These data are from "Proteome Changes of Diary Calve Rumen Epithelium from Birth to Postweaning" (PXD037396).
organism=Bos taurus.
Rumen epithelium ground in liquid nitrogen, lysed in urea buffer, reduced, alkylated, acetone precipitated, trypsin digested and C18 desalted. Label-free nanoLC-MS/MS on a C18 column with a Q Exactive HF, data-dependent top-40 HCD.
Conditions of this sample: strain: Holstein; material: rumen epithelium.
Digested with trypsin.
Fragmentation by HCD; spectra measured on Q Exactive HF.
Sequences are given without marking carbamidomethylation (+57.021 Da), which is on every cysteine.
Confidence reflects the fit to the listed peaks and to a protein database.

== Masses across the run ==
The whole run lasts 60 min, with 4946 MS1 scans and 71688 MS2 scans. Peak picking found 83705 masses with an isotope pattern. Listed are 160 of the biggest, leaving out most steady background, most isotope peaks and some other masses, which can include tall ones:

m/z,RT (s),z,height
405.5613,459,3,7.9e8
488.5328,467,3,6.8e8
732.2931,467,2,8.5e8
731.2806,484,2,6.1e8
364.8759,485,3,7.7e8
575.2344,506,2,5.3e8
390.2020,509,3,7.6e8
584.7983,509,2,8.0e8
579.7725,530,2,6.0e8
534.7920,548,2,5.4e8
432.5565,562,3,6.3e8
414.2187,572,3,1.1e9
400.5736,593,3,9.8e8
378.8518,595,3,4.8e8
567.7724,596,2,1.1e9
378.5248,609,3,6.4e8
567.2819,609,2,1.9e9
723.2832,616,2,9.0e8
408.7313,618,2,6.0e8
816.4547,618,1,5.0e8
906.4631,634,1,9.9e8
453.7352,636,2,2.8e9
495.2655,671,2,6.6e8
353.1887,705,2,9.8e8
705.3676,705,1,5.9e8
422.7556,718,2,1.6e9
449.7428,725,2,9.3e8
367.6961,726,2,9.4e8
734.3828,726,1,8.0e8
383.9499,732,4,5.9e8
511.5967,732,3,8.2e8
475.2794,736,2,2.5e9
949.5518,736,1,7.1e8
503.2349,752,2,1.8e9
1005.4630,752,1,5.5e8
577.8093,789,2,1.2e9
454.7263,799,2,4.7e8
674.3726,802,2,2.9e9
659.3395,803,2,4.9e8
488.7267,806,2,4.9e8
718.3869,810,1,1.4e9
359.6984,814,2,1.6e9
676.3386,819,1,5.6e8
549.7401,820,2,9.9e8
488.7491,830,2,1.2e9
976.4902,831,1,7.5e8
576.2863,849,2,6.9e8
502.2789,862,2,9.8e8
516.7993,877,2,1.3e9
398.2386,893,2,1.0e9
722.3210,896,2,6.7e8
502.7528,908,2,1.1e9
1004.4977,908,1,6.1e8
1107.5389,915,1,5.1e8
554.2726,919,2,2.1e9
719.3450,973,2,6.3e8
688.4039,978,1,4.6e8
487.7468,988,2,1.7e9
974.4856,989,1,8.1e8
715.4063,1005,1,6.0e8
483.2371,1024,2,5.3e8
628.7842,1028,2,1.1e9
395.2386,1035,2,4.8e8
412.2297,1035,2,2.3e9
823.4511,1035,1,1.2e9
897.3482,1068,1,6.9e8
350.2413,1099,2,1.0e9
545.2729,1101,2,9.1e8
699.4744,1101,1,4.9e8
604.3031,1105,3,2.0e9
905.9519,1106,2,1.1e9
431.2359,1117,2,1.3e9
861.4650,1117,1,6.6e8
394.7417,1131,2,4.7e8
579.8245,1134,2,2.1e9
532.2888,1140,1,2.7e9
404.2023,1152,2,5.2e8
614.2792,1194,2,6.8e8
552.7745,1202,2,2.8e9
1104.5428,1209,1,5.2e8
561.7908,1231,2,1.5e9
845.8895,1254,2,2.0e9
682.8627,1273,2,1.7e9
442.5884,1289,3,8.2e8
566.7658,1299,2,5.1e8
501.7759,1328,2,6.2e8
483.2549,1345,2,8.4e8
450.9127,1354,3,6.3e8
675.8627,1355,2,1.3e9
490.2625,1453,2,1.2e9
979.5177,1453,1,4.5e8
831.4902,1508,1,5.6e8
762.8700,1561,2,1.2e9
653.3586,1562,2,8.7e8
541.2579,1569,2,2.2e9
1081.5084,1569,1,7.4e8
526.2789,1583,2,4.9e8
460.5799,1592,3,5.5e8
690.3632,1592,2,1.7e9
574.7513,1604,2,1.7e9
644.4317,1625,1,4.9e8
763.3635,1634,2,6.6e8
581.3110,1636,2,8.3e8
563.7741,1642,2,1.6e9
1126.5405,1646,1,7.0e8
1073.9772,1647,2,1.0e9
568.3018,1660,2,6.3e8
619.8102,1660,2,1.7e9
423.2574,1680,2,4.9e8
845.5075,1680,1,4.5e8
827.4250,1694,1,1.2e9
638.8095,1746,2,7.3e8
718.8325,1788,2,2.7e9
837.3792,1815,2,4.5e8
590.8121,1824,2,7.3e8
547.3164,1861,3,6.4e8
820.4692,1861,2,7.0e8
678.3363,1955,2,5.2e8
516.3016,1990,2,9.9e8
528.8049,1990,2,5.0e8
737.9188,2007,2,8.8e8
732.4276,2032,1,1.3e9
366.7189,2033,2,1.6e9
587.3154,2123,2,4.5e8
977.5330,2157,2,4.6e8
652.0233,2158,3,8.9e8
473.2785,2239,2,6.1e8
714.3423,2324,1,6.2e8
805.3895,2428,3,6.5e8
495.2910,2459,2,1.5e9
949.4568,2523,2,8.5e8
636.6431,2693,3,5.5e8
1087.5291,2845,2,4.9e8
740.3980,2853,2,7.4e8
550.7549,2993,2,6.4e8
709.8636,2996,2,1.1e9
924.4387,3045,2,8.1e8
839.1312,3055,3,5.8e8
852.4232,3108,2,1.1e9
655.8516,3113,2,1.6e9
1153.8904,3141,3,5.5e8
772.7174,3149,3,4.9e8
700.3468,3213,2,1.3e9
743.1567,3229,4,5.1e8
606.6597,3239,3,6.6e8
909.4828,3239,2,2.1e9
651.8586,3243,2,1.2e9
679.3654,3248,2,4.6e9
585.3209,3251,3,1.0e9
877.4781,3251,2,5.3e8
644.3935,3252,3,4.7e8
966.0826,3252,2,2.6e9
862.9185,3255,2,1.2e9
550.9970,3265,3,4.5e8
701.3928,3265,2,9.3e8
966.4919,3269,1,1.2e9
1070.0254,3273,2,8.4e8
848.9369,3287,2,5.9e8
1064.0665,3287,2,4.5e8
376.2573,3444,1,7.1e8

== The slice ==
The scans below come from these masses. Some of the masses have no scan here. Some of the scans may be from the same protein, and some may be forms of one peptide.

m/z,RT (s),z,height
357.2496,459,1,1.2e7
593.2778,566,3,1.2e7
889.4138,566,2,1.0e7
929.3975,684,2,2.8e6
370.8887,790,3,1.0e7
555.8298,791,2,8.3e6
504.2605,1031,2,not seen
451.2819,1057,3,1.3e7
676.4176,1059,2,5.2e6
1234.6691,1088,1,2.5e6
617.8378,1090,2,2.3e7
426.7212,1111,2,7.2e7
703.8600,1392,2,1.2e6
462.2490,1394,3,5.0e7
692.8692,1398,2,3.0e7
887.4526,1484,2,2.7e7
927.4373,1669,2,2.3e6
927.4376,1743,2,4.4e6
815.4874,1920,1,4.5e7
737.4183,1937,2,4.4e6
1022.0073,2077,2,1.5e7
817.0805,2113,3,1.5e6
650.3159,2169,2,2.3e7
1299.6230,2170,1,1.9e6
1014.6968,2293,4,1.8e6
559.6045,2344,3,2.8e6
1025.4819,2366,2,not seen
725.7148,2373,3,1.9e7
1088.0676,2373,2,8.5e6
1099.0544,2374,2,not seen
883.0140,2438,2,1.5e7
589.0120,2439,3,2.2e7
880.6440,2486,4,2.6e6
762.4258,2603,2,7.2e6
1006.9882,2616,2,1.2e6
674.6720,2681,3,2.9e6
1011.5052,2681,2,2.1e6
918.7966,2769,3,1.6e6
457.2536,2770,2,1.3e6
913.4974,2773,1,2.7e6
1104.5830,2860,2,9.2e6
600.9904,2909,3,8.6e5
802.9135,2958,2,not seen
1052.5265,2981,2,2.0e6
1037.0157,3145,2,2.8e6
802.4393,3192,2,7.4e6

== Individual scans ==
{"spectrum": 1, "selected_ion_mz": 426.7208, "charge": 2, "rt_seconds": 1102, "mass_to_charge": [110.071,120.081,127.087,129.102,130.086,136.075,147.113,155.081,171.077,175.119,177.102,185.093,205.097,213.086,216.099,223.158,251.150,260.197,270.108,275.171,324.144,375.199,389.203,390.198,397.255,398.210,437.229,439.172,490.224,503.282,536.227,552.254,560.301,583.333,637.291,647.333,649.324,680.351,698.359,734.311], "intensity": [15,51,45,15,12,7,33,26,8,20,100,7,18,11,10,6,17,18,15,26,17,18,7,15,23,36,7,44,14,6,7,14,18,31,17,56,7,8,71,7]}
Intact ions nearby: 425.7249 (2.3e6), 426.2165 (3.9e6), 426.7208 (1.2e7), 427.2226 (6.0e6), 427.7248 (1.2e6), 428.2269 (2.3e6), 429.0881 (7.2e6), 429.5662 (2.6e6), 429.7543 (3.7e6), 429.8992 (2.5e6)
Fragment matches: [(698.359, "y5+"), (127.087, "a2+"), (439.172, "internal DWH"), (398.210, "y6++"), (147.113, "y1+"), (583.333, "y4+"), (155.081, "b2+"), (397.255, "y3+"), (260.197, "y2+"), (129.102, "y1-H2O+"), (110.071, "immonium H"), (270.108, "b3+"), (552.254, "internal DWHL"), (130.086, "y1-NH3+"), (680.351, "y5-H2O+"), (389.203, "y6-H2O++"), (536.227, "internal PDWH"), (437.229, "internal WHL")]
Ranking:
* GPDWHLK (0.99)
From: AHNAK nucleoprotein (AHNAK, A0A3Q1NE82)

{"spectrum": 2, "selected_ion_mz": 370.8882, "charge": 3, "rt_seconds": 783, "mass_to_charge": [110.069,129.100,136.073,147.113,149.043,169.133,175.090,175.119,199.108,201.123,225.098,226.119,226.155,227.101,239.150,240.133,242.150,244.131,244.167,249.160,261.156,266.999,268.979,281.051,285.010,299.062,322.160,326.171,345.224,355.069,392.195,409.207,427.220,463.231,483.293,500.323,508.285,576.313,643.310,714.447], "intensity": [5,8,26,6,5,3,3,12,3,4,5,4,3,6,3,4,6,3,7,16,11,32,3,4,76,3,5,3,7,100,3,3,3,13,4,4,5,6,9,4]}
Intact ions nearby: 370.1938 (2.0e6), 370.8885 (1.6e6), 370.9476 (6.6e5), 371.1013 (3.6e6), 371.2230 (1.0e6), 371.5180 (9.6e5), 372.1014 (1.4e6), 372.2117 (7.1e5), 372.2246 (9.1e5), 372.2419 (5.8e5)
Fragment matches: [(244.167, "y2+"), (147.113, "y1+"), (242.150, "y4-NH3++"), (500.323, "y4+"), (714.447, "y6+"), (483.293, "y4-NH3+"), (226.155, "y2-H2O+")]
Ranking:
* APEVTIQKPK (0.90)
From: AHNAK nucleoprotein (AHNAK, A0A3Q1NE82)

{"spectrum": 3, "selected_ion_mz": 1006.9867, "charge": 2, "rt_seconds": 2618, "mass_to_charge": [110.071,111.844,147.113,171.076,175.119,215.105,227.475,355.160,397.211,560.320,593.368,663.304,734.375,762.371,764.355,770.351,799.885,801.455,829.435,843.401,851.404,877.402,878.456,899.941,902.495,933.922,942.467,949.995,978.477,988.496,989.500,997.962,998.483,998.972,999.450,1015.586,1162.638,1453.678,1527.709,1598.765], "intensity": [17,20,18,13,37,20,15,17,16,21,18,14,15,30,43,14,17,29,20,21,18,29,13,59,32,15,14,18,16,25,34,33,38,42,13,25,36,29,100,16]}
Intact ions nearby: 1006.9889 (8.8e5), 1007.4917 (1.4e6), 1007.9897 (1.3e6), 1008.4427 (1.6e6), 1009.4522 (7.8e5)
Fragment matches: [(1527.709, "y13+"), (899.941, "y16++"), (764.355, "y13++"), (998.483, "prec-NH3++"), (877.402, "b16++"), (1453.678, "b14+"), (843.401, "y15++"), (560.320, "y4+"), (215.105, "b2+"), (829.435, "y7+"), (147.113, "y1+"), (110.071, "immonium H"), (799.885, "y14++"), (1598.765, "y14+"), (397.211, "b4-H2O+"), (933.922, "b17++")]
Ranking:
* VDLSAPDVEVHGPDWNLK plus a sodium ion in place of a proton (+21.982 Da), site not determined (0.40)
From: AHNAK nucleoprotein (AHNAK, A0A3Q1NE82), if the peptide is right

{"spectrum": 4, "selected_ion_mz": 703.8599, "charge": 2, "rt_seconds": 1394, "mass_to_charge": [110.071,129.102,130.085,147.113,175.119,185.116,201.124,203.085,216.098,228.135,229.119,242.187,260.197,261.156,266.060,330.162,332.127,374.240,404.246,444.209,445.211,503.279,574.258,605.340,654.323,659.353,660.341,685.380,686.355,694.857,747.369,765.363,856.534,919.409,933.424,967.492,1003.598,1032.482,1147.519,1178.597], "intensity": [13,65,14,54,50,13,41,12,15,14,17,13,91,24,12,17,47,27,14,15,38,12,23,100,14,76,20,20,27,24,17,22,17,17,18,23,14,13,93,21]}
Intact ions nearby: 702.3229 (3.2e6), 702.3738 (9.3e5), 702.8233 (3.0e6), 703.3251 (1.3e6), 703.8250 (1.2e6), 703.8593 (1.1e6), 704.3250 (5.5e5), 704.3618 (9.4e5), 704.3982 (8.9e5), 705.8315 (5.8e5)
Fragment matches: [(1147.519, "b11+"), (260.197, "y2+"), (129.102, "y1-H2O+"), (147.113, "y1+"), (201.124, "a2+"), (694.857, "prec-H2O++"), (574.258, "b11++"), (765.363, "y7+"), (1178.597, "y11+"), (933.424, "b9+"), (229.119, "b2+"), (747.369, "y7-H2O+"), (654.323, "y12++"), (130.085, "y1-NH3+"), (242.187, "y2-H2O+"), (1032.482, "b10+")]
Ranking:
* VEGDLKGPDVDIK with a sodium ion in place of a proton (+21.982 Da); the site is not settled (0.90)
From: AHNAK nucleoprotein (AHNAK, A0A3Q1NE82)

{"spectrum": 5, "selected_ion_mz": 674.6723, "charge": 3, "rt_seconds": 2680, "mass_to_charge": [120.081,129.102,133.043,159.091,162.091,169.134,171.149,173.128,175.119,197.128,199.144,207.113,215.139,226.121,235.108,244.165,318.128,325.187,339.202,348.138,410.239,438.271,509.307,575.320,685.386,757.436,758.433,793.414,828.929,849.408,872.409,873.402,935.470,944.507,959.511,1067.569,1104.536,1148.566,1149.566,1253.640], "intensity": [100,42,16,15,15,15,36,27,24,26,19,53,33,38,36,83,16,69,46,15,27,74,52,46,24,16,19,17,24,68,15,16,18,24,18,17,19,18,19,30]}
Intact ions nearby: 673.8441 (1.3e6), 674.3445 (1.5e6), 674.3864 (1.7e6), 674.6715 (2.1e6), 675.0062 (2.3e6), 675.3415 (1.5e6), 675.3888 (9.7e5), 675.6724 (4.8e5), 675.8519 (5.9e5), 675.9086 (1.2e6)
Fragment matches: [(120.081, "immonium F"), (244.165, "y2+"), (325.187, "internal NLP"), (207.113, "a2+"), (129.102, "y1-H2O+"), (235.108, "b2+"), (1253.640, "y12+"), (685.386, "y6+"), (828.929, "y16++"), (793.414, "y15++"), (1067.569, "y10+"), (348.138, "b3-H2O+")]
Ranking:
* FSMAGFKGEGPEVDVNLPK (0.90)
From: AHNAK nucleoprotein (AHNAK, A0A3Q1NE82)

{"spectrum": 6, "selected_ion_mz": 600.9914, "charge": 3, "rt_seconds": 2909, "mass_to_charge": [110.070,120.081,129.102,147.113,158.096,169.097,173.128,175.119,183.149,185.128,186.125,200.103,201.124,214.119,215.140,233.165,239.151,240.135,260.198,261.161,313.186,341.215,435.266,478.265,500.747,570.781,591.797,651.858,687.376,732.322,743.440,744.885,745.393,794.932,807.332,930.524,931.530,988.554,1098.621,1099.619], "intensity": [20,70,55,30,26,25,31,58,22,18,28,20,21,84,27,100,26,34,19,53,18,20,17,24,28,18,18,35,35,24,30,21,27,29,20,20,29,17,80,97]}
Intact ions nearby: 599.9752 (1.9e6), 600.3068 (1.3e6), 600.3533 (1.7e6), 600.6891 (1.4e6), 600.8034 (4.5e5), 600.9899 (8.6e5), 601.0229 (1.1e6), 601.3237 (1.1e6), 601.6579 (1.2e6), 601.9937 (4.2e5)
Fragment matches: none made
Ranking: not identified

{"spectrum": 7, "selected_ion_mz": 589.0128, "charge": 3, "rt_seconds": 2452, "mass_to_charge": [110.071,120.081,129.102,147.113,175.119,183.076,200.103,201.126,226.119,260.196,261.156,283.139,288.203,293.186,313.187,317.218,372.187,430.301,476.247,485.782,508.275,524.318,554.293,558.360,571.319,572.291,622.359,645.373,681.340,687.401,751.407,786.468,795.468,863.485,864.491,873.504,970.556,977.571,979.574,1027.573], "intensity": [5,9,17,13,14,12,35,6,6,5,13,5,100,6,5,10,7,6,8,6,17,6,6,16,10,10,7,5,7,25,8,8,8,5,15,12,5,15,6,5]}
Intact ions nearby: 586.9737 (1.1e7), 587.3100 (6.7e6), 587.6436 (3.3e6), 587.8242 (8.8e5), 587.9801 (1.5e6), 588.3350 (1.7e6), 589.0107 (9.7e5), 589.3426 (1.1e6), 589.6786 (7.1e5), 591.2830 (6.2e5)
Fragment matches: [(687.401, "y7+"), (129.102, "y1-H2O+"), (558.360, "y6+"), (147.113, "y1+"), (873.504, "y9+"), (317.218, "y3+"), (786.468, "y8+"), (795.468, "b8+"), (485.782, "y10++"), (430.301, "y4+"), (524.318, "b5+"), (283.139, "internal GPQ"), (260.196, "y2+"), (970.556, "y10+"), (1027.573, "y11+")]
Ranking:
* LKGPQITGPSVEGALGLK (0.99)
From: AHNAK nucleoprotein (AHNAK, A0A3Q1NE82)

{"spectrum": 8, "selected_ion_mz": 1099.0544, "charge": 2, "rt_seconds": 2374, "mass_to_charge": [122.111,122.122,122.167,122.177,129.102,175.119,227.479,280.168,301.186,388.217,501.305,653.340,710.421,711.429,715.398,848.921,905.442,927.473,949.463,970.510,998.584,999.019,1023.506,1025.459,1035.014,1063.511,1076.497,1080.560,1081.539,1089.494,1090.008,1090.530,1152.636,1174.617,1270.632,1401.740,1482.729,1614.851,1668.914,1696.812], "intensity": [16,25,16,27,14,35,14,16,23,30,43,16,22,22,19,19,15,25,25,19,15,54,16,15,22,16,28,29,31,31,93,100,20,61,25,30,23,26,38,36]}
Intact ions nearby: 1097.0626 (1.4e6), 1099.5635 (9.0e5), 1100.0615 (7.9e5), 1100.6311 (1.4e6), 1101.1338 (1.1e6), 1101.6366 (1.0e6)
Fragment matches: [(1090.530, "prec-NH3++"), (1174.617, "y11+"), (999.019, "y19++"), (501.305, "y5+"), (1696.812, "b16+"), (1401.740, "y13+"), (388.217, "y4+"), (1614.851, "y15+"), (949.463, "y9+"), (301.186, "y3+"), (1482.729, "b14+"), (715.398, "y7+"), (848.921, "b16++"), (970.510, "y18++"), (1023.506, "b10+"), (905.442, "b17++"), (129.102, "y1-H2O+")]
Ranking:
* AEGPEVNVNLPKPDVDISGPK and a sodium ion in place of a proton (+21.982 Da), position not fixed by the fragments (0.90)
From: AHNAK nucleoprotein (AHNAK, A0A3Q1NE82)

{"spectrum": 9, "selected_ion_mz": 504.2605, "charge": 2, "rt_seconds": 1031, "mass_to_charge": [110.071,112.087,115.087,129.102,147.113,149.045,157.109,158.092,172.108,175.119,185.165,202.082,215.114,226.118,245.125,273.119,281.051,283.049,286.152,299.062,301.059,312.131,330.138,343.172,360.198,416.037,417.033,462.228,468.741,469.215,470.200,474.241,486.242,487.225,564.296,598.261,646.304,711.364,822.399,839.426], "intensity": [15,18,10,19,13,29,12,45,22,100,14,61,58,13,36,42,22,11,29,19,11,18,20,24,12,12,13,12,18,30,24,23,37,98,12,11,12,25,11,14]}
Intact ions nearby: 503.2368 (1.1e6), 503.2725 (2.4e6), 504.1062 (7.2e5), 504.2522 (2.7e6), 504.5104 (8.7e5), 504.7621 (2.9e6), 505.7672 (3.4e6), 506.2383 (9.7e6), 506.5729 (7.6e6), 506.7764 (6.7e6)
Fragment matches: [(711.364, "y7+"), (129.102, "y1-H2O+"), (468.741, "y9++"), (839.426, "y8+"), (147.113, "y1+"), (564.296, "y6+"), (822.399, "y8-NH3+")]
Ranking:
* APQFSVSGSK (0.90)
From: AHNAK nucleoprotein (AHNAK, A0A3Q1NE82)

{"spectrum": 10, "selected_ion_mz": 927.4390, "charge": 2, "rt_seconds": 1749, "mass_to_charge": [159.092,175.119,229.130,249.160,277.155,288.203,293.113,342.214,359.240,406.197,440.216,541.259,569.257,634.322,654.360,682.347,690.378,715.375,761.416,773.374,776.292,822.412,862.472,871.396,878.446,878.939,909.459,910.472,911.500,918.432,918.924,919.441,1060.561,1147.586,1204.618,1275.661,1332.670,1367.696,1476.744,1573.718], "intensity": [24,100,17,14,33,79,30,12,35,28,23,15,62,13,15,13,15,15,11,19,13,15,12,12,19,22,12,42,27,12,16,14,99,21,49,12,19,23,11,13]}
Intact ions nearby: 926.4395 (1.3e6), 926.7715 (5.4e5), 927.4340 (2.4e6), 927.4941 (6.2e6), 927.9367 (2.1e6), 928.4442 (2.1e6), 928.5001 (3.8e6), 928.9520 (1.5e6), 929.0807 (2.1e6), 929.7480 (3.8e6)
Fragment matches: [(175.119, "y1+"), (1060.561, "y10+"), (288.203, "y2+"), (1204.618, "y12+"), (1147.586, "y11+"), (773.374, "y17-H3PO4++"), (1332.670, "y14+"), (878.446, "prec-H3PO4++"), (918.924, "prec-NH3++"), (690.378, "y6+"), (776.292, "b9-H2O+"), (862.472, "y8+"), (1275.661, "y13+"), (918.432, "prec-H2O++"), (1476.744, "y16+"), (761.416, "y7+")]
Ranking:
* LPS(+79.97)GSGAGSPTTASTVDIR (0.90)
* LPSGS(+79.97)GAGSPTTASTVDIR (0.05)
From: AHNAK nucleoprotein (AHNAK, A0A3Q1NE82)

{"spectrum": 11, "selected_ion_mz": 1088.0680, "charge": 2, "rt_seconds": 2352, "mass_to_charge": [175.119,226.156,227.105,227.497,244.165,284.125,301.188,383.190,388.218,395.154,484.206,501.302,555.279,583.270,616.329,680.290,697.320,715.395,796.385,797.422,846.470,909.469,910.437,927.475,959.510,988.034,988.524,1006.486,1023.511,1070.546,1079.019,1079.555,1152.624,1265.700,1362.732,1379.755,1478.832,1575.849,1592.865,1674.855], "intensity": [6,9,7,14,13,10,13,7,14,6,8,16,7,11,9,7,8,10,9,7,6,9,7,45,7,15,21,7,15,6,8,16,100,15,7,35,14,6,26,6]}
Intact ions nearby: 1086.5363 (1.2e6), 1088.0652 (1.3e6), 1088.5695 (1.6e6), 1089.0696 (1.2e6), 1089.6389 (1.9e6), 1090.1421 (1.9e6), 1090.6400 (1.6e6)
Against scan 8, the neutral mass is about 21.97 Da lighter. Shared peaks include scan 8's b10+, y3+, y4+, y5+ and y7+. Moved by the same mass: that scan's b16+ to 1674.855, y9+ to 927.475, y11+ to 1152.624, y13+ to 1379.755, y15+ to 1592.865.
Fragment matches: [(1152.624, "y11+"), (927.475, "y9+"), (1379.755, "y13+"), (1592.865, "y15+"), (501.302, "y5+"), (1079.555, "prec-NH3++"), (1265.700, "y12+"), (988.034, "y19++"), (1023.511, "b10+"), (388.218, "y4+"), (1478.832, "y14+"), (244.165, "y2+"), (301.188, "y3+"), (583.270, "b6+"), (715.395, "y7+"), (284.125, "internal EGP"), (616.329, "y6+"), (796.385, "b8+"), (226.156, "y2-H2O+"), (909.469, "y9-H2O+"), (697.320, "b7+"), (484.206, "b5+"), (555.279, "a6+"), (680.290, "b7-NH3+"), (910.437, "b9+"), (383.190, "internal GPEV"), (227.105, "internal PE"), (1362.732, "y13-NH3+"), (1006.486, "b10-NH3+"), (959.510, "y18++"), (846.470, "y16++"), (1674.855, "b16+"), (1575.849, "y15-NH3+")]
Ranking:
* AEGPEVNVNLPKPDVDISGPK (0.99)
From: AHNAK nucleoprotein (AHNAK, A0A3Q1NE82)

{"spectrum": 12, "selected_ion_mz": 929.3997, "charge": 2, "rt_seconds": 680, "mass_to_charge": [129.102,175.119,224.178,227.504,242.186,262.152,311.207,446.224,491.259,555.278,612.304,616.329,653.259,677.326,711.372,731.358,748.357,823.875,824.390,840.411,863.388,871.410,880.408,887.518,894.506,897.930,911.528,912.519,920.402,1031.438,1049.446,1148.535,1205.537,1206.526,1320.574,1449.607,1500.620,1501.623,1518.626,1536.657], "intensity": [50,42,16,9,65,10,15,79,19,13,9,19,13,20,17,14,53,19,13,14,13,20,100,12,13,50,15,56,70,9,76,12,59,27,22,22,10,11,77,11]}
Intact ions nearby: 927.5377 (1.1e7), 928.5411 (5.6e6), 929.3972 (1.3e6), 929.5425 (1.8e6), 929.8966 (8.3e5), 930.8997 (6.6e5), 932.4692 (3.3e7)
Fragment matches: [(880.408, "prec-H3PO4++"), (1518.626, "y15-H3PO4+"), (1049.446, "y10+"), (920.402, "y9+"), (242.186, "b2+"), (1205.537, "y12+"), (748.357, "y7+"), (175.119, "y1+"), (1449.607, "y14+"), (1320.574, "y13+"), (677.326, "y6+"), (491.259, "y4+"), (823.875, "y16-H3PO4++"), (711.372, "b7-H3PO4+"), (224.178, "b2-H2O+"), (311.207, "b3-H3PO4+"), (840.411, "b8-H3PO4+"), (653.259, "b5+"), (555.278, "b5-H3PO4+"), (863.388, "y8+"), (1148.535, "y11+"), (262.152, "y2+"), (612.304, "b6-H3PO4+"), (1031.438, "y10-H2O+")]
Ranking:
* LKS(+79.97)EDGVEGDAGETQSR (0.99)
From: AHNAK nucleoprotein (AHNAK, A0A3Q1NE82)

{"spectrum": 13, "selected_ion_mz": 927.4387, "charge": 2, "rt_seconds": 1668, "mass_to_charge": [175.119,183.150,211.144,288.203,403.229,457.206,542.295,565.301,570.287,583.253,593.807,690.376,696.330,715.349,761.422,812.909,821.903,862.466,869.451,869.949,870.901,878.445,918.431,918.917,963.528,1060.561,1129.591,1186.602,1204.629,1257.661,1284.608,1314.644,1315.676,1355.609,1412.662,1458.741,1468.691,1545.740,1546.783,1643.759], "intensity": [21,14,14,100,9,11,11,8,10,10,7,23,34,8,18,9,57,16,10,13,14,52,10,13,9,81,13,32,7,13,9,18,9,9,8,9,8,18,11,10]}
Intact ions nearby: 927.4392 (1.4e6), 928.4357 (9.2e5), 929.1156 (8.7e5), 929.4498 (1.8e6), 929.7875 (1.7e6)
Same precursor as scan 10. A modification may sit on another residue here, which would move the fragments between the two sites. The peaks in common include scan 10's y1+, y2+, y6+, y7+, y8+ and y10+.
Fragment matches: [(288.203, "y2+"), (1060.561, "y10+"), (821.903, "y18-H3PO4++"), (878.445, "prec-H3PO4++"), (696.330, "b9-H3PO4+"), (1186.602, "y12-H3PO4+"), (690.376, "y6+"), (175.119, "y1+"), (1545.740, "y17-H3PO4+"), (761.422, "y7+"), (1314.644, "y14-H3PO4+"), (862.466, "y8+"), (211.144, "b2+"), (870.901, "y18++"), (183.150, "a2+"), (918.917, "prec-NH3++"), (1257.661, "y13-H3PO4+"), (1129.591, "y11-H3PO4+"), (457.206, "internal PSGSGA"), (542.295, "a7+"), (918.431, "prec-H2O++"), (570.287, "b7+"), (1643.759, "y17+"), (1458.741, "y16-H3PO4+"), (1284.608, "y12+"), (403.229, "y3+"), (963.528, "y9+"), (1355.609, "y13+"), (1412.662, "y14+"), (1468.691, "b17-H3PO4+"), (565.301, "y11-H3PO4++"), (593.807, "y12-H3PO4++")]
Ranking:
* LPSGSGAGS(+79.97)PTTASTVDIR (0.99)
From: AHNAK nucleoprotein (AHNAK, A0A3Q1NE82)

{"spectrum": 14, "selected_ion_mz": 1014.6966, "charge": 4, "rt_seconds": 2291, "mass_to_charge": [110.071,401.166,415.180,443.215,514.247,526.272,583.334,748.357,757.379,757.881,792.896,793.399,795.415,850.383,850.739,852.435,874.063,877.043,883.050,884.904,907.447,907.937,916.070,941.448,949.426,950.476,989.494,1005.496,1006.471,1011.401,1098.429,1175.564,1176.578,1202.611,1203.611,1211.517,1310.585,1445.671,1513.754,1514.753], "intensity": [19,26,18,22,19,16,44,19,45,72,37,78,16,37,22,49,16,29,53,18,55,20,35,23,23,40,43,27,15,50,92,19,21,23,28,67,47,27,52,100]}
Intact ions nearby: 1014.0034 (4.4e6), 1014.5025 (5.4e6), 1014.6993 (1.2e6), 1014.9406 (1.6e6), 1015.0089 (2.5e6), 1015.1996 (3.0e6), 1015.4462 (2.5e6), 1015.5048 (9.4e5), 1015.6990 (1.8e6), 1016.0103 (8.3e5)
Fragment matches: [(1098.429, "y9+"), (1211.517, "y10+"), (883.050, "b23+++"), (1011.401, "y8+"), (1310.585, "y11+"), (916.070, "b24+++"), (110.071, "immonium H"), (526.272, "b5-H3PO4+")]
Ranking:
* KGDRS(+79.97)PEPGQTWTHEVFSSHSSEVVLSGDDEEYQR (0.45)
From: AHNAK nucleoprotein (AHNAK, A0A3Q1NE82), if the peptide is right

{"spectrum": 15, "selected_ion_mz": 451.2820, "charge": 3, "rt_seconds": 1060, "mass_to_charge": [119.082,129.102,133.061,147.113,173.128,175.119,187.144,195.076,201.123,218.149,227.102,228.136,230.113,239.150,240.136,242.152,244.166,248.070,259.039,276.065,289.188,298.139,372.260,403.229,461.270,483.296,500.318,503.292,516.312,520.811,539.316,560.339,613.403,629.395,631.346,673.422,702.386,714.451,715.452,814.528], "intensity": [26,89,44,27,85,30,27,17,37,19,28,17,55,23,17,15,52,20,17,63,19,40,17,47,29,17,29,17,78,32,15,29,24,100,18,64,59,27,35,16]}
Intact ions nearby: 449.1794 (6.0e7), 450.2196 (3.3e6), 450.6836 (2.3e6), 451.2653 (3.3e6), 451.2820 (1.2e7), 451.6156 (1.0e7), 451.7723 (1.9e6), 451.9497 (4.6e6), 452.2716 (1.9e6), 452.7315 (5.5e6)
Relative to scan 2, the neutral mass is about 241.18 Da heavier. The peaks in common include that scan's y1+, y2+, y4+ and y6+.
Fragment matches: [(129.102, "y1-H2O+"), (244.166, "y2+"), (500.318, "y4+"), (147.113, "y1+"), (714.451, "y6+"), (613.403, "y5+"), (372.260, "y3+"), (483.296, "y4-NH3+"), (242.152, "y4-NH3++"), (539.316, "b5+")]
Ranking:
* IKAPEVTIQKPK (0.99)
From: AHNAK nucleoprotein (AHNAK, A0A3Q1NE82)

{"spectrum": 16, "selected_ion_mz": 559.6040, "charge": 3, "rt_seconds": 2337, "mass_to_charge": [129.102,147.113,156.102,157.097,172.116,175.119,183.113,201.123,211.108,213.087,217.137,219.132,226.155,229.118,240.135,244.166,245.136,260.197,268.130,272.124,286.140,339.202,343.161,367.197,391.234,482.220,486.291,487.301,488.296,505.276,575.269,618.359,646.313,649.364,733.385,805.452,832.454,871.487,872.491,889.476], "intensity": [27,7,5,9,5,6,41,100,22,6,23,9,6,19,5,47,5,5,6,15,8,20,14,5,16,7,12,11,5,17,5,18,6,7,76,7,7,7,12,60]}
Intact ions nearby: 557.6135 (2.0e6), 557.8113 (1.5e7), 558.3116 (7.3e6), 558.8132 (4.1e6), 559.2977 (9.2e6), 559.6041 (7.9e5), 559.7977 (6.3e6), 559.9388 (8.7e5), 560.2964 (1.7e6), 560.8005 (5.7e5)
Fragment matches: [(129.102, "y1-H2O+"), (147.113, "y1+"), (575.269, "y11++")]
Ranking:
* VDIEAPDVSLEGPEGK and a sodium ion in place of a proton (+21.982 Da), position not fixed by the fragments (0.35)
From: AHNAK nucleoprotein (AHNAK, A0A3Q1NE82), if the peptide is right

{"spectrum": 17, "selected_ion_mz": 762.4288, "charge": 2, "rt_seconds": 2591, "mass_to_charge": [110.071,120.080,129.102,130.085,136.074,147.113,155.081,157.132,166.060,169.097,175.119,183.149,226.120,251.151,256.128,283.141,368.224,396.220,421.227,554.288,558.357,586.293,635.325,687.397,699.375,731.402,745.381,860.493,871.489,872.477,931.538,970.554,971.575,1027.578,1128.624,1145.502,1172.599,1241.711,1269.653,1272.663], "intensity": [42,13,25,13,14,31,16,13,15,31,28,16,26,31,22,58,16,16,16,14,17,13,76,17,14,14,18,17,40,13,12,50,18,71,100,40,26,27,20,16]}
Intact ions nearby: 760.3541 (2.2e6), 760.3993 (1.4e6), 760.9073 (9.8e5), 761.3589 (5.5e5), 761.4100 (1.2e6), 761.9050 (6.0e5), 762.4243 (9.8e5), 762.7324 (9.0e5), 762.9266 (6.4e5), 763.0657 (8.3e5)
Against scan 7, the neutral mass is about 241.17 Da lighter. Recurring here: scan 7's y1+, y6+, y7+, y10+ and y11+. Shifted by that mass: scan 7's b5+ to 283.141 (b3+ here), b8+ to 554.288 (b6+ here).
Fragment matches: [(1128.624, "y12+"), (1027.578, "y11+"), (283.141, "b3+"), (970.554, "y10+"), (147.113, "y1+"), (1241.711, "y13+"), (129.102, "y1-H2O+"), (256.128, "internal TGP"), (558.357, "y6+"), (687.397, "y7+"), (396.220, "b4+"), (155.081, "b2+"), (554.288, "b6+"), (130.085, "y1-NH3+")]
Ranking:
* GPQITGPSVEGALGLK (0.99)
From: AHNAK nucleoprotein (AHNAK, A0A3Q1NE82)

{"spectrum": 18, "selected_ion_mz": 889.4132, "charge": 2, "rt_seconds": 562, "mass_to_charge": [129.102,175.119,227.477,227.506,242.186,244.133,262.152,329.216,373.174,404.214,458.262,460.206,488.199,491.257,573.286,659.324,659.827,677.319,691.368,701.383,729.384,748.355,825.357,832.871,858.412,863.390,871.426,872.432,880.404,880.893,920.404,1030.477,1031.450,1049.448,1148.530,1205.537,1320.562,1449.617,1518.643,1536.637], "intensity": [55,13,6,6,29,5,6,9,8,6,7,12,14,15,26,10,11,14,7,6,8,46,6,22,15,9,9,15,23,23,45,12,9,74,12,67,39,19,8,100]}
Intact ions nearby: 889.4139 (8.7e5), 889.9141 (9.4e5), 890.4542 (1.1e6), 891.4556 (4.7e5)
Compared with scan 12, the neutral mass is about 79.97 Da lighter. Recurring here: scan 12's y7+, y8+, y9+, y10+, y11+, y12+, y13+ and y14+. Moved by the same mass: scan 12's b5+ to 573.286.
Fragment matches: [(1536.637, "y15+"), (1049.448, "y10+"), (1205.537, "y12+"), (748.355, "y7+"), (920.404, "y9+"), (1320.562, "y13+"), (242.186, "b2+"), (573.286, "b5+"), (880.404, "prec-H2O++"), (880.893, "prec-NH3++"), (832.871, "y16++"), (1449.617, "y14+"), (491.257, "y4+"), (858.412, "b8+"), (677.319, "y6+"), (175.119, "y1+"), (1148.530, "y11+"), (1030.477, "b10+"), (460.206, "internal KSED"), (863.390, "y8+"), (329.216, "b3+"), (1031.450, "y10-H2O+"), (1518.643, "y15-H2O+"), (729.384, "b7+"), (458.262, "b4+"), (262.152, "y2+"), (701.383, "a7+")]
Ranking:
* LKSEDGVEGDAGETQSR (0.99)
From: AHNAK nucleoprotein (AHNAK, A0A3Q1NE82)

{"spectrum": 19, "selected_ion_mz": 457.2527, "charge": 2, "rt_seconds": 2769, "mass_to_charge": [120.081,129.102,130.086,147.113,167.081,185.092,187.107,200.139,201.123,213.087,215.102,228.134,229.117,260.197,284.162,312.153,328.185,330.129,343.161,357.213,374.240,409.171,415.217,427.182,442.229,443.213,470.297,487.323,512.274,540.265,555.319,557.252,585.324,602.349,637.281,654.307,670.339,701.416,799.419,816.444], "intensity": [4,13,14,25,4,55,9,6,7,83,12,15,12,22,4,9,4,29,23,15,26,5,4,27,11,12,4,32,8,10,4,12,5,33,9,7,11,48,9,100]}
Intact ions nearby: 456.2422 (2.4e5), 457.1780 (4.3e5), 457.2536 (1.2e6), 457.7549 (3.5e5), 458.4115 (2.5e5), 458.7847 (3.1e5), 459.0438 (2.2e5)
Fragment matches: [(816.444, "y7+"), (213.087, "b2+"), (185.092, "a2+"), (701.416, "y6+"), (602.349, "y5+"), (487.323, "y4+"), (330.129, "internal DVD"), (427.182, "b4+"), (374.240, "y3+"), (147.113, "y1+"), (343.161, "internal DLN"), (260.197, "y2+"), (228.134, "internal LN"), (357.213, "y3-NH3+"), (130.086, "y1-NH3+"), (129.102, "y1-H2O+"), (229.117, "internal DL"), (443.213, "internal DVDL"), (215.102, "internal DV"), (442.229, "internal VDLN"), (540.265, "b5+"), (312.153, "b3+"), (799.419, "y7-NH3+"), (637.281, "b6-NH3+"), (187.107, "internal DV-CO"), (512.274, "a5+"), (654.307, "b6+"), (201.123, "internal DL-CO"), (200.139, "internal LN-CO"), (409.171, "b4-H2O+"), (585.324, "y5-NH3+"), (470.297, "y4-NH3+"), (328.185, "internal VDL"), (284.162, "a3+")]
Ranking:
* PDVDLNLK (0.99)
From: AHNAK nucleoprotein (AHNAK, A0A3Q1NE82)

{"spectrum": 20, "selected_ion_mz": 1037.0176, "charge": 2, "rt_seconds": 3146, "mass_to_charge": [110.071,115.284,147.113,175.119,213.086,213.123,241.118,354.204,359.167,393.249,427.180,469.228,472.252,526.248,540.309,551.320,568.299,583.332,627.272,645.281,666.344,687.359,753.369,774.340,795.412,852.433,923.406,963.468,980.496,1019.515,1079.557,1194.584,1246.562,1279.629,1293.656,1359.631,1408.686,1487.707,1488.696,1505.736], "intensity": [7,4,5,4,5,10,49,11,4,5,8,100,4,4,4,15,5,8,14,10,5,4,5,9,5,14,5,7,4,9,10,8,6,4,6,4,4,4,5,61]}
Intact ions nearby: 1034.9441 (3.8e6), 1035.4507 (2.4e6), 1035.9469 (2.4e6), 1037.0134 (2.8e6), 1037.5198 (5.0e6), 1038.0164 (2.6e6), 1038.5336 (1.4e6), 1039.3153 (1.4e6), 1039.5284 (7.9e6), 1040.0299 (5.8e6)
Fragment matches: [(469.228, "b4+"), (1505.736, "y13+"), (241.118, "b2+"), (852.433, "y7+"), (354.204, "b3+"), (1079.557, "y9+"), (213.123, "a2+"), (427.180, "internal DVPD"), (583.332, "y4+"), (1194.584, "y10+"), (963.468, "y8-NH3+"), (110.071, "immonium H"), (1293.656, "y11+"), (147.113, "y1+"), (753.369, "y13++"), (213.086, "internal PD"), (1488.696, "y13-NH3+"), (795.412, "y6+"), (568.299, "b5+"), (1408.686, "y12+"), (1487.707, "y13-H2O+"), (526.248, "internal PDVDV"), (980.496, "y8+")]
Ranking:
* (+26.02)-VDIDVPDVDVQGPDWHLK (0.85)
From: AHNAK nucleoprotein (AHNAK, A0A3Q1NE82)

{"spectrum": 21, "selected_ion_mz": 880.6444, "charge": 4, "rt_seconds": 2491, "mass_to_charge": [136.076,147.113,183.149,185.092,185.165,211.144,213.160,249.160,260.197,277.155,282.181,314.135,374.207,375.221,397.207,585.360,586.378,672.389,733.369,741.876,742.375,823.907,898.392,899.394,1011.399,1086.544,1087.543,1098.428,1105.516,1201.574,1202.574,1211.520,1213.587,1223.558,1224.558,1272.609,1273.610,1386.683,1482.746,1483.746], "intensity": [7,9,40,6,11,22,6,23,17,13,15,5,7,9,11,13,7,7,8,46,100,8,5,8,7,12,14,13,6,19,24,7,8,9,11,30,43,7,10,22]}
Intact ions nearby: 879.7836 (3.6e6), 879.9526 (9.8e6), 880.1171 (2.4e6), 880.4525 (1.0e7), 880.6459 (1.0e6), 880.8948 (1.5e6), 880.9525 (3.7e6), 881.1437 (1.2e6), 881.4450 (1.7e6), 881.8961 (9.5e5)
Fragment matches: [(1202.574, "b22-H2O++"), (1098.428, "y9+"), (1011.399, "y8+"), (136.076, "immonium Y"), (1211.520, "y10+"), (185.092, "b2+"), (314.135, "b3+")]
Ranking:
* SPEPGQTWTHEVFSSHSSEVVLSGDDEEYQR (0.60)
From: AHNAK nucleoprotein (AHNAK, A0A3Q1NE82), if the peptide is right

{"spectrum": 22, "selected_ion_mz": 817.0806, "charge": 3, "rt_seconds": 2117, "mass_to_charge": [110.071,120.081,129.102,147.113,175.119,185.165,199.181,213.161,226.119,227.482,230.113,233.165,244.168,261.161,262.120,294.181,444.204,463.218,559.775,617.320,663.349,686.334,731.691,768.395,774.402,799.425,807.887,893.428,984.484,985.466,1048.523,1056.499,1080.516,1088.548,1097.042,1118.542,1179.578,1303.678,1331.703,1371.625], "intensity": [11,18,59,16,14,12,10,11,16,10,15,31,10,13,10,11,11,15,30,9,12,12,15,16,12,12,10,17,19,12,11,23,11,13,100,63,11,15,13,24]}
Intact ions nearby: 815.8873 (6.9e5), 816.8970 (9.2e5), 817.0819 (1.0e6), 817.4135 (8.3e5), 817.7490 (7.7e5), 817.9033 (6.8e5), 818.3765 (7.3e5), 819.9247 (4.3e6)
Fragment matches: [(1097.042, "y22++"), (1118.542, "y11+"), (559.775, "y11++"), (984.484, "y20++"), (120.081, "b3-H2O++"), (893.428, "y9+"), (226.119, "internal PQ"), (230.113, "internal QT"), (175.119, "y1+"), (1331.703, "b14+"), (663.349, "y7+"), (1048.523, "y21++")]
Ranking:
* GAKPQGSLGVDISVPQTEGSISGSR and a sodium ion in place of a proton (+21.982 Da), position not fixed by the fragments (0.40)
From: AHNAK nucleoprotein (AHNAK, A0A3Q1NE82), if the peptide is right

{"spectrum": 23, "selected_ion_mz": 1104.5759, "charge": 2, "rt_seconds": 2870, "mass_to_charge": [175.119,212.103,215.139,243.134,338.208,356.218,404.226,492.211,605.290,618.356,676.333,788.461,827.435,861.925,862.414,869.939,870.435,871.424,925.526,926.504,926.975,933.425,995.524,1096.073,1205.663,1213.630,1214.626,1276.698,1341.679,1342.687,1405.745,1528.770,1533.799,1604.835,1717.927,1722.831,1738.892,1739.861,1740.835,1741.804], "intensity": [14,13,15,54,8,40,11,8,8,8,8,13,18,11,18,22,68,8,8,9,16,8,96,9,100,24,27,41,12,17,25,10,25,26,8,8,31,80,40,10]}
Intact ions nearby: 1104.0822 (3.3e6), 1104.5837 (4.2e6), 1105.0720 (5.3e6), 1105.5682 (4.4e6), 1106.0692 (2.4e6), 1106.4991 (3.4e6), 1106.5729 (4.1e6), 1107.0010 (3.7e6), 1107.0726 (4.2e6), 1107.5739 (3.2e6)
Fragment matches: [(995.524, "b8+"), (1739.861, "y16+"), (870.435, "y16++"), (243.134, "b2+"), (356.218, "b3+"), (1214.626, "y12+ iso1"), (1213.630, "y12+"), (1342.687, "y13+"), (926.975, "y17++"), (215.139, "a2+"), (175.119, "y1+"), (212.103, "internal PN"), (788.461, "y7+"), (404.226, "y3+"), (861.925, "y16-NH3++"), (1528.770, "y14+"), (1096.073, "prec-NH3++"), (1722.831, "y16-NH3+"), (338.208, "b3-H2O+"), (618.356, "y5+"), (925.526, "y8+")]
Ranking:
* ELLLPNWQ(+0.98)GSGSHGLTITQR (0.75)
* ELLLPN(+0.98)WQGSGSHGLTITQR (0.20)
From: AHNAK nucleoprotein (AHNAK, A0A3Q1NE82)

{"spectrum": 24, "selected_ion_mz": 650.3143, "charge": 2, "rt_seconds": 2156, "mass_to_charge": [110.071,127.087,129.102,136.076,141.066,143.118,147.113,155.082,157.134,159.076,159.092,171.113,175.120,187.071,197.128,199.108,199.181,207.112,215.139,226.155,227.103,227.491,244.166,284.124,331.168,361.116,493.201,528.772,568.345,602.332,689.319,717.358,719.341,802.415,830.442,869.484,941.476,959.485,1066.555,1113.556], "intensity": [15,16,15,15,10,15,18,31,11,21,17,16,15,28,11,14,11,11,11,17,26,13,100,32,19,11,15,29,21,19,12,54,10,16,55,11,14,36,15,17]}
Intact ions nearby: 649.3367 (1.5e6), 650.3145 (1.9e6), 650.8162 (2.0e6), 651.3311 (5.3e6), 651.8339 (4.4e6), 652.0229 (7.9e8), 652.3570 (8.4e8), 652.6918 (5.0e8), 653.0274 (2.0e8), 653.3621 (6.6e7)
Fragment matches: [(244.166, "y2+"), (830.442, "y7+"), (717.358, "y6+"), (959.485, "y8+"), (284.124, "internal EGP"), (155.082, "internal GP"), (528.772, "y9++"), (187.071, "b2+"), (227.103, "internal PE"), (159.076, "a2+"), (602.332, "y5+"), (147.113, "y1+"), (226.155, "y2-H2O+"), (1113.556, "y10+"), (127.087, "internal GP-CO"), (129.102, "y1-H2O+"), (199.108, "internal PE-CO"), (941.476, "y8-H2O+"), (361.116, "internal DMN")]
Ranking:
* GEGPELDMNLPK (0.99)
From: AHNAK nucleoprotein (AHNAK, A0A3Q1NE82)

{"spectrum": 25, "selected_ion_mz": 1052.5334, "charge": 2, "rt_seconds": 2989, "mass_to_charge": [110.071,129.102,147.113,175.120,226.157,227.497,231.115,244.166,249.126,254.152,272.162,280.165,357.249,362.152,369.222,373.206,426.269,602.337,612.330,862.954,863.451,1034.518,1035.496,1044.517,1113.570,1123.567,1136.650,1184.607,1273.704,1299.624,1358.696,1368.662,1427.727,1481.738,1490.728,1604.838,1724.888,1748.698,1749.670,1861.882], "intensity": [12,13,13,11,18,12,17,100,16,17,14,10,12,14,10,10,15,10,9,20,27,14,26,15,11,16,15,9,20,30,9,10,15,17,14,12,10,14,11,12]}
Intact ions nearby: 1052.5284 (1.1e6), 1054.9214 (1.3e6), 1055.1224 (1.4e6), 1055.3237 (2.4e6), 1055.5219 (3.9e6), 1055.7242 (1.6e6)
Relative to scan 24, this peptide measures about 804.44 Da heavier. Shared peaks include scan 24's y1+, y2+, y5+ and y10+.
Fragment matches: [(244.166, "y2+"), (1299.624, "y12+"), (863.451, "y16++ iso1"), (862.954, "y16++"), (226.157, "y2-H2O+"), (231.115, "b2-H2O+"), (249.126, "b2+"), (426.269, "internal PSLK"), (1427.727, "y13+"), (362.152, "b3-H2O+"), (129.102, "y1-H2O+"), (147.113, "y1+"), (357.249, "y3+"), (1113.570, "y10+"), (1724.888, "y16+"), (602.337, "y5+")]
Ranking:
* FTMPSLKGEGPELDMNLPK (0.90)
From: AHNAK nucleoprotein (AHNAK, A0A3Q1NE82)

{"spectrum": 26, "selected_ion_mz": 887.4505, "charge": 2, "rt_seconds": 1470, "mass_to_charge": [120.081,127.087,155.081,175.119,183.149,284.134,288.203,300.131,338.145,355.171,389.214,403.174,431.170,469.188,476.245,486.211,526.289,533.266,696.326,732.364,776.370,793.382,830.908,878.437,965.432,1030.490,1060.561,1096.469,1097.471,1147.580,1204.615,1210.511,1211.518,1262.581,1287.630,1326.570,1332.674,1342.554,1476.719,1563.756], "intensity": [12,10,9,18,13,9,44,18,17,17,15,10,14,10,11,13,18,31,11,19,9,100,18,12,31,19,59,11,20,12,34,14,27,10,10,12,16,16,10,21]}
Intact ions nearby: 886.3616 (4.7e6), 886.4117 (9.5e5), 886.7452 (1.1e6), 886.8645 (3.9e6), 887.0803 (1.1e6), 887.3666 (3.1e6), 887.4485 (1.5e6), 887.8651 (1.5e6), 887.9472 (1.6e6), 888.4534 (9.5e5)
Relative to scan 13, this peptide measures about 79.98 Da lighter. Shared peaks include that scan's y1+, y2+ and y10+. Shifted by that mass, divided by the ion's charge: that scan's y12+ to 1204.615, y14+ to 1332.674, y17+ to 1563.756, y18++ to 830.908.
Fragment matches: [(793.382, "b10-H2O+"), (1060.561, "y10+"), (288.203, "y2+"), (1204.615, "y12+"), (1563.756, "y17+"), (830.908, "y18++"), (175.119, "y1+"), (1332.674, "y14+"), (183.149, "a2+"), (1147.580, "y11+"), (878.437, "prec-H2O++"), (696.326, "b9-H2O+"), (1476.719, "y16+")]
Ranking:
* LPSGSGAGSPTTASTVDIR (0.99)
From: AHNAK nucleoprotein (AHNAK, A0A3Q1NE82)
Another precursor seems to contribute: MGGGGAMNMGDPYGSGGQK (2+, m/z 886.36): y4+ 389.214, b6+ 431.170, y5+ 476.245, y6+ 533.266, y10+ 965.432, y11+ 1096.469, y12+ 1210.511

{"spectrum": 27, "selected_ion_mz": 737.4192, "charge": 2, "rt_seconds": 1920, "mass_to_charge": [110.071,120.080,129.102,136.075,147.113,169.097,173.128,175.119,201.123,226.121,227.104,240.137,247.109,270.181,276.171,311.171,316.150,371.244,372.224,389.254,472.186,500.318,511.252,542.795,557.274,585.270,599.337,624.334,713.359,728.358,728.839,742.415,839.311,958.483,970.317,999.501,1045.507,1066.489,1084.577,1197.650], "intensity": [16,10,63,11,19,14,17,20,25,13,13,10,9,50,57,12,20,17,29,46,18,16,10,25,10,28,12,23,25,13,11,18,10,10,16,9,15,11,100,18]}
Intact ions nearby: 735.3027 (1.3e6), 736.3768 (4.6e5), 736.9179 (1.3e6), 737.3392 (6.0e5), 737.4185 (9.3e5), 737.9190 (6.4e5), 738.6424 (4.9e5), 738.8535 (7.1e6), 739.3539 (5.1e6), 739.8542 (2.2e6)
Fragment matches: [(1084.577, "y9+"), (129.102, "y1-H2O+"), (276.171, "b2+"), (389.254, "b3+"), (372.224, "y3+"), (585.270, "internal PEMNI"), (542.795, "y9++"), (147.113, "y1+"), (472.186, "internal PEMN"), (371.244, "b3-H2O+"), (500.318, "y4+"), (227.104, "internal PE"), (599.337, "y10++"), (120.080, "immonium F")]
Ranking:
* FKLPEMNIKPQK isolated at M+1 (0.90)
From: AHNAK nucleoprotein (AHNAK, A0A3Q1NE82)

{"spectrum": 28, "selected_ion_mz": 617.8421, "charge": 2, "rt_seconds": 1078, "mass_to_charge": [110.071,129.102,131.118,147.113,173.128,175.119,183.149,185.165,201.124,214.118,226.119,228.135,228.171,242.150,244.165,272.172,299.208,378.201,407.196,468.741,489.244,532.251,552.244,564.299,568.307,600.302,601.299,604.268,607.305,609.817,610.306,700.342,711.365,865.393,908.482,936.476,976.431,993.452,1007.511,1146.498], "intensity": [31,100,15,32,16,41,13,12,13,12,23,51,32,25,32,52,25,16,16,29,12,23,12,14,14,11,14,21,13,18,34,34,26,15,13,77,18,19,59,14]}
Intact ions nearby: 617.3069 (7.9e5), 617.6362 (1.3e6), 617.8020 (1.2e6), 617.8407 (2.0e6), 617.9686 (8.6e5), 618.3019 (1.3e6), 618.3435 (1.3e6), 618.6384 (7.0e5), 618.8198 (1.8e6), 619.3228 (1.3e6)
Compared with scan 9, this peptide measures about 227.16 Da heavier. The peaks in common include scan 9's y1+, y6+, y7+ and y9++.
Fragment matches: [(129.102, "y1-H2O+"), (936.476, "y9+"), (1007.511, "y10+"), (228.171, "b2+"), (147.113, "y1+"), (468.741, "y9++"), (711.365, "y7+"), (299.208, "b3+"), (378.201, "y4+"), (564.299, "y6+"), (568.307, "y11++")]
Ranking:
* VKAPQFSVSGSK (0.99)
From: AHNAK nucleoprotein (AHNAK, A0A3Q1NE82)

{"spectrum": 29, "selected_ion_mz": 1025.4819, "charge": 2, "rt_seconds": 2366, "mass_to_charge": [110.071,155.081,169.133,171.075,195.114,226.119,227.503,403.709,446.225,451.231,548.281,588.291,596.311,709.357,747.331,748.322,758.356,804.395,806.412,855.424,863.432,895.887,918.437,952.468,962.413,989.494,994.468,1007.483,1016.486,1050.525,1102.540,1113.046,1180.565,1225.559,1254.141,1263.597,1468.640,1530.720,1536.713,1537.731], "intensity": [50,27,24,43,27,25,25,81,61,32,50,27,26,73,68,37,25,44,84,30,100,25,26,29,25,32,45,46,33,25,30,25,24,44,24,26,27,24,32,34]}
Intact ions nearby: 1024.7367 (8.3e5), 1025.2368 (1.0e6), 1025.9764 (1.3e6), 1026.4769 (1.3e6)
Fragment matches: [(110.071, "immonium H"), (1225.559, "y10+"), (804.395, "y14++"), (1016.486, "prec-H2O++"), (989.494, "y8+"), (1536.713, "y13+"), (918.437, "y16++"), (895.887, "b16++"), (962.413, "b9+")]
Ranking:
* VDIDAPDVDVHGPDWHLK and a sodium ion in place of a proton (+21.982 Da), position not fixed by the fragments (0.40)
From: AHNAK nucleoprotein (AHNAK, A0A3Q1NE82), if the peptide is right

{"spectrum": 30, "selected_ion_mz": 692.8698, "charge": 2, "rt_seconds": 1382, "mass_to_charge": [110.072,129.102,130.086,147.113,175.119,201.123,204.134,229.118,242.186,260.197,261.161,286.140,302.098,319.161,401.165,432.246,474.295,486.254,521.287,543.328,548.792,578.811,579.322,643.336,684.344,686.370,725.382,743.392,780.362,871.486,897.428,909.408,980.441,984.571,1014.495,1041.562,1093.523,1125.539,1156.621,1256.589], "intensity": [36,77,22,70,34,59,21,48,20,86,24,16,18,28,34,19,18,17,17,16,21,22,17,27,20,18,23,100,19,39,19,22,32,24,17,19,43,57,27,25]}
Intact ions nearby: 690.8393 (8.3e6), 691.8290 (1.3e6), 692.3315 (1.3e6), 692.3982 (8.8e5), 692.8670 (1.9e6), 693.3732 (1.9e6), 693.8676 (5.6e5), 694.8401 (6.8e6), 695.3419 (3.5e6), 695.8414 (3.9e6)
Compared with scan 4, the neutral mass is about 21.98 Da lighter. Shared peaks include scan 4's b2+, y1+ and y2+. Shifted by that mass, divided by the ion's charge: scan 4's b11+ to 1125.539, y7+ to 743.392, y11+ to 1156.621, y12++ to 643.336.
Fragment matches: [(743.392, "y7+"), (260.197, "y2+"), (129.102, "y1-H2O+"), (147.113, "y1+"), (201.123, "a2+"), (1125.539, "b11+"), (229.118, "b2+"), (871.486, "y8+"), (401.165, "b4+"), (1156.621, "y11+"), (643.336, "y12++"), (984.571, "y9+"), (725.382, "y7-H2O+"), (130.086, "y1-NH3+"), (578.811, "y11++"), (242.186, "y2-H2O+"), (302.098, "internal EGD"), (474.295, "y4+"), (686.370, "y6+"), (286.140, "b3+")]
Ranking:
* VEGDLKGPDVDIK (0.99)
From: AHNAK nucleoprotein (AHNAK, A0A3Q1NE82)

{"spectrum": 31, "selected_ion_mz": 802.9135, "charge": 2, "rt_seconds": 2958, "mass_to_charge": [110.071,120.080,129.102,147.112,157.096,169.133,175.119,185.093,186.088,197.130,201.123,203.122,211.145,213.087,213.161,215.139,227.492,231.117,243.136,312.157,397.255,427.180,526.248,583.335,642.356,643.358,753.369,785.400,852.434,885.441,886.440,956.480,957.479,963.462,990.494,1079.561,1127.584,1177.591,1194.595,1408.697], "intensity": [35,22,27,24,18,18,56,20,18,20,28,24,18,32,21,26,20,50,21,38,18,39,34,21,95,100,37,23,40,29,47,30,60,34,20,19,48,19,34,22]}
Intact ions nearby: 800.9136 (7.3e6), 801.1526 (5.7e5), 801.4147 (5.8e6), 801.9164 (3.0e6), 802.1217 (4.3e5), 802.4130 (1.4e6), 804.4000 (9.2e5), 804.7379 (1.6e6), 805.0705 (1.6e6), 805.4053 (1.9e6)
Against scan 1, the neutral mass is about 752.39 Da heavier. Shared peaks include that scan's y1+, y3+ and y4+.
Fragment matches: [(852.434, "y7+"), (427.180, "internal PDVD"), (312.157, "b3+"), (753.369, "b7+"), (110.071, "immonium H"), (1194.595, "y10+"), (526.248, "b5+"), (963.462, "y8-NH3+"), (129.102, "y1-H2O+"), (147.112, "y1+"), (1408.697, "y12+"), (583.335, "y4+"), (197.130, "b2+"), (1079.561, "y9+"), (169.133, "a2+"), (397.255, "y3+")]
Ranking:
* VPDVDVQGPDWHLK (0.90)
From: AHNAK nucleoprotein (AHNAK, A0A3Q1NE82)

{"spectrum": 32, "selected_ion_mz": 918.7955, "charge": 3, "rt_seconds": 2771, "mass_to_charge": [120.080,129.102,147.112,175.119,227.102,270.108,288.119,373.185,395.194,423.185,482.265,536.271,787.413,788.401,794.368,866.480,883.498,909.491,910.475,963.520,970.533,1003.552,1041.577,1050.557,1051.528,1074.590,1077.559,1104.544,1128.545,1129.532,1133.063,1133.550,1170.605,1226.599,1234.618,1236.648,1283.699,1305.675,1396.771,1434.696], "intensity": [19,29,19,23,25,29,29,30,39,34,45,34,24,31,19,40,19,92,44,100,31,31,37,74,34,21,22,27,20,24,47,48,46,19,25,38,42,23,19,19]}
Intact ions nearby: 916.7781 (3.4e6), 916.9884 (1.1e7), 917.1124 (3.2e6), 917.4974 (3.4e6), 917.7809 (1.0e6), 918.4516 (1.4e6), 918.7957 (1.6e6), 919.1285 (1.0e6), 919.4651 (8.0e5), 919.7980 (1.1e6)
Fragment matches: [(963.520, "y9+"), (1050.557, "y10+"), (1133.063, "y23++"), (482.265, "y9++"), (866.480, "y8+"), (1236.648, "y12+"), (373.185, "b4-H2O+"), (129.102, "y1-H2O+"), (1104.544, "y22++"), (120.080, "immonium F"), (147.112, "y1+")]
Ranking:
* FGVSVGPEGQAPEAGLSVSPPELSVGHK plus a sodium ion in place of a proton (+21.982 Da), site not determined (0.40)
From: AHNAK nucleoprotein (AHNAK, A0A3Q1NE82), if the peptide is right

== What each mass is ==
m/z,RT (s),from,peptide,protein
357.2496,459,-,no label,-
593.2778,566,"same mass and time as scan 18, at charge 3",LKSEDGVEGDAGETQSR,AHNAK
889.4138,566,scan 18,LKSEDGVEGDAGETQSR,AHNAK
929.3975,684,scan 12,LKS(+79.97)EDGVEGDAGETQSR,AHNAK
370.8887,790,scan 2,APEVTIQKPK,AHNAK
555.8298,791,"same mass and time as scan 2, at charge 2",APEVTIQKPK,AHNAK
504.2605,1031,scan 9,APQFSVSGSK,AHNAK
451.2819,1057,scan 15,IKAPEVTIQKPK,AHNAK
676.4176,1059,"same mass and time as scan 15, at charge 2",IKAPEVTIQKPK,AHNAK
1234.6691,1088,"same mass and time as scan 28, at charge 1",VKAPQFSVSGSK,AHNAK
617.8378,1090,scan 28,VKAPQFSVSGSK,AHNAK
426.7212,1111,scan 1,GPDWHLK,AHNAK
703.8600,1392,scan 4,VEGDLKGPDVDIK with a sodium ion in place of a proton (+21.982 Da) (unlocalised),AHNAK
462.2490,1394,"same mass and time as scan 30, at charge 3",VEGDLKGPDVDIK,AHNAK
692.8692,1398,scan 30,VEGDLKGPDVDIK,AHNAK
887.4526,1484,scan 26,LPSGSGAGSPTTASTVDIR,AHNAK
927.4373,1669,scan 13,LPSGSGAGS(+79.97)PTTASTVDIR,AHNAK
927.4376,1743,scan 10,LPS(+79.97)GSGAGSPTTASTVDIR (site uncertain),AHNAK
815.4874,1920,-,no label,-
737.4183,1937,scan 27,FKLPEMNIKPQK isolated at M+1,AHNAK
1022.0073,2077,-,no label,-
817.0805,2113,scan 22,GAKPQGSLGVDISVPQTEGSISGSR with a sodium ion in place of a proton (+21.982 Da); the site is not settled (only a guess),"AHNAK, if the peptide is right"
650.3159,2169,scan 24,GEGPELDMNLPK,AHNAK
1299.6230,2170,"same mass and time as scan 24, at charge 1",GEGPELDMNLPK,AHNAK
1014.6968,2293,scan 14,KGDRS(+79.97)PEPGQTWTHEVFSSHSSEVVLSGDDEEYQR (only a guess),"AHNAK, if the peptide is right"
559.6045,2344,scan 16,"VDIEAPDVSLEGPEGK and a sodium ion in place of a proton (+21.982 Da), position not fixed by the fragments (only a guess)","AHNAK, if the peptide is right"
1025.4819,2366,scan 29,VDIDAPDVDVHGPDWHLK + a sodium ion in place of a proton (+21.982 Da) (site open) (only a guess),"AHNAK, if the peptide is right"
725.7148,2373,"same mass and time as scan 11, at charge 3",AEGPEVNVNLPKPDVDISGPK,AHNAK
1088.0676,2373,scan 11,AEGPEVNVNLPKPDVDISGPK,AHNAK
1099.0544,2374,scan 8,AEGPEVNVNLPKPDVDISGPK with a sodium ion in place of a proton (+21.982 Da) (unlocalised),AHNAK
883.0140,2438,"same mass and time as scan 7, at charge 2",LKGPQITGPSVEGALGLK,AHNAK
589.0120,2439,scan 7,LKGPQITGPSVEGALGLK,AHNAK
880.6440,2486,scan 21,SPEPGQTWTHEVFSSHSSEVVLSGDDEEYQR (uncertain),"AHNAK, if the peptide is right"
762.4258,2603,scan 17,GPQITGPSVEGALGLK,AHNAK
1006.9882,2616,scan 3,"VDLSAPDVEVHGPDWNLK, carrying a sodium ion in place of a proton (+21.982 Da) at an undetermined site (only a guess)","AHNAK, if the peptide is right"
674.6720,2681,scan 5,FSMAGFKGEGPEVDVNLPK,AHNAK
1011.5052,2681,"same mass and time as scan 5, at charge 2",FSMAGFKGEGPEVDVNLPK,AHNAK
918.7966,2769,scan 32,"FGVSVGPEGQAPEAGLSVSPPELSVGHK and a sodium ion in place of a proton (+21.982 Da), position not fixed by the fragments (only a guess)","AHNAK, if the peptide is right"
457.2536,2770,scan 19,PDVDLNLK,AHNAK
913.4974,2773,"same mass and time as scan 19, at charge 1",PDVDLNLK,AHNAK
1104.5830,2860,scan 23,ELLLPNWQ(+0.98)GSGSHGLTITQR (site uncertain),AHNAK
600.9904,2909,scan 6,no label,-
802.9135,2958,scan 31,VPDVDVQGPDWHLK,AHNAK
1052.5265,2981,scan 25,FTMPSLKGEGPELDMNLPK,AHNAK
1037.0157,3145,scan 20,(+26.02)-VDIDVPDVDVQGPDWHLK,AHNAK
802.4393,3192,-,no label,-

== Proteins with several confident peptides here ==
- Scans 1, 2, 4, 5, 7, 8, 9, 10, 11, 12, 13, 15, 17, 18, 19, 20, 23, 24, 25, 26, 27, 28, 30 and 31: 19 peptides of AHNAK nucleoprotein (AHNAK, A0A3Q1NE82). These scans cover residues 10-29, 134-150, 209-227, 372-389, 436-447, 490-501, 737-750, 766-786, 887-905, 1008-1026, 1200-1207, 1494-1511, 1606-1618 and 1697-1708 of its 5640 residues. Scans 3, 14, 16, 21, 22, 29 and 32 may belong here too.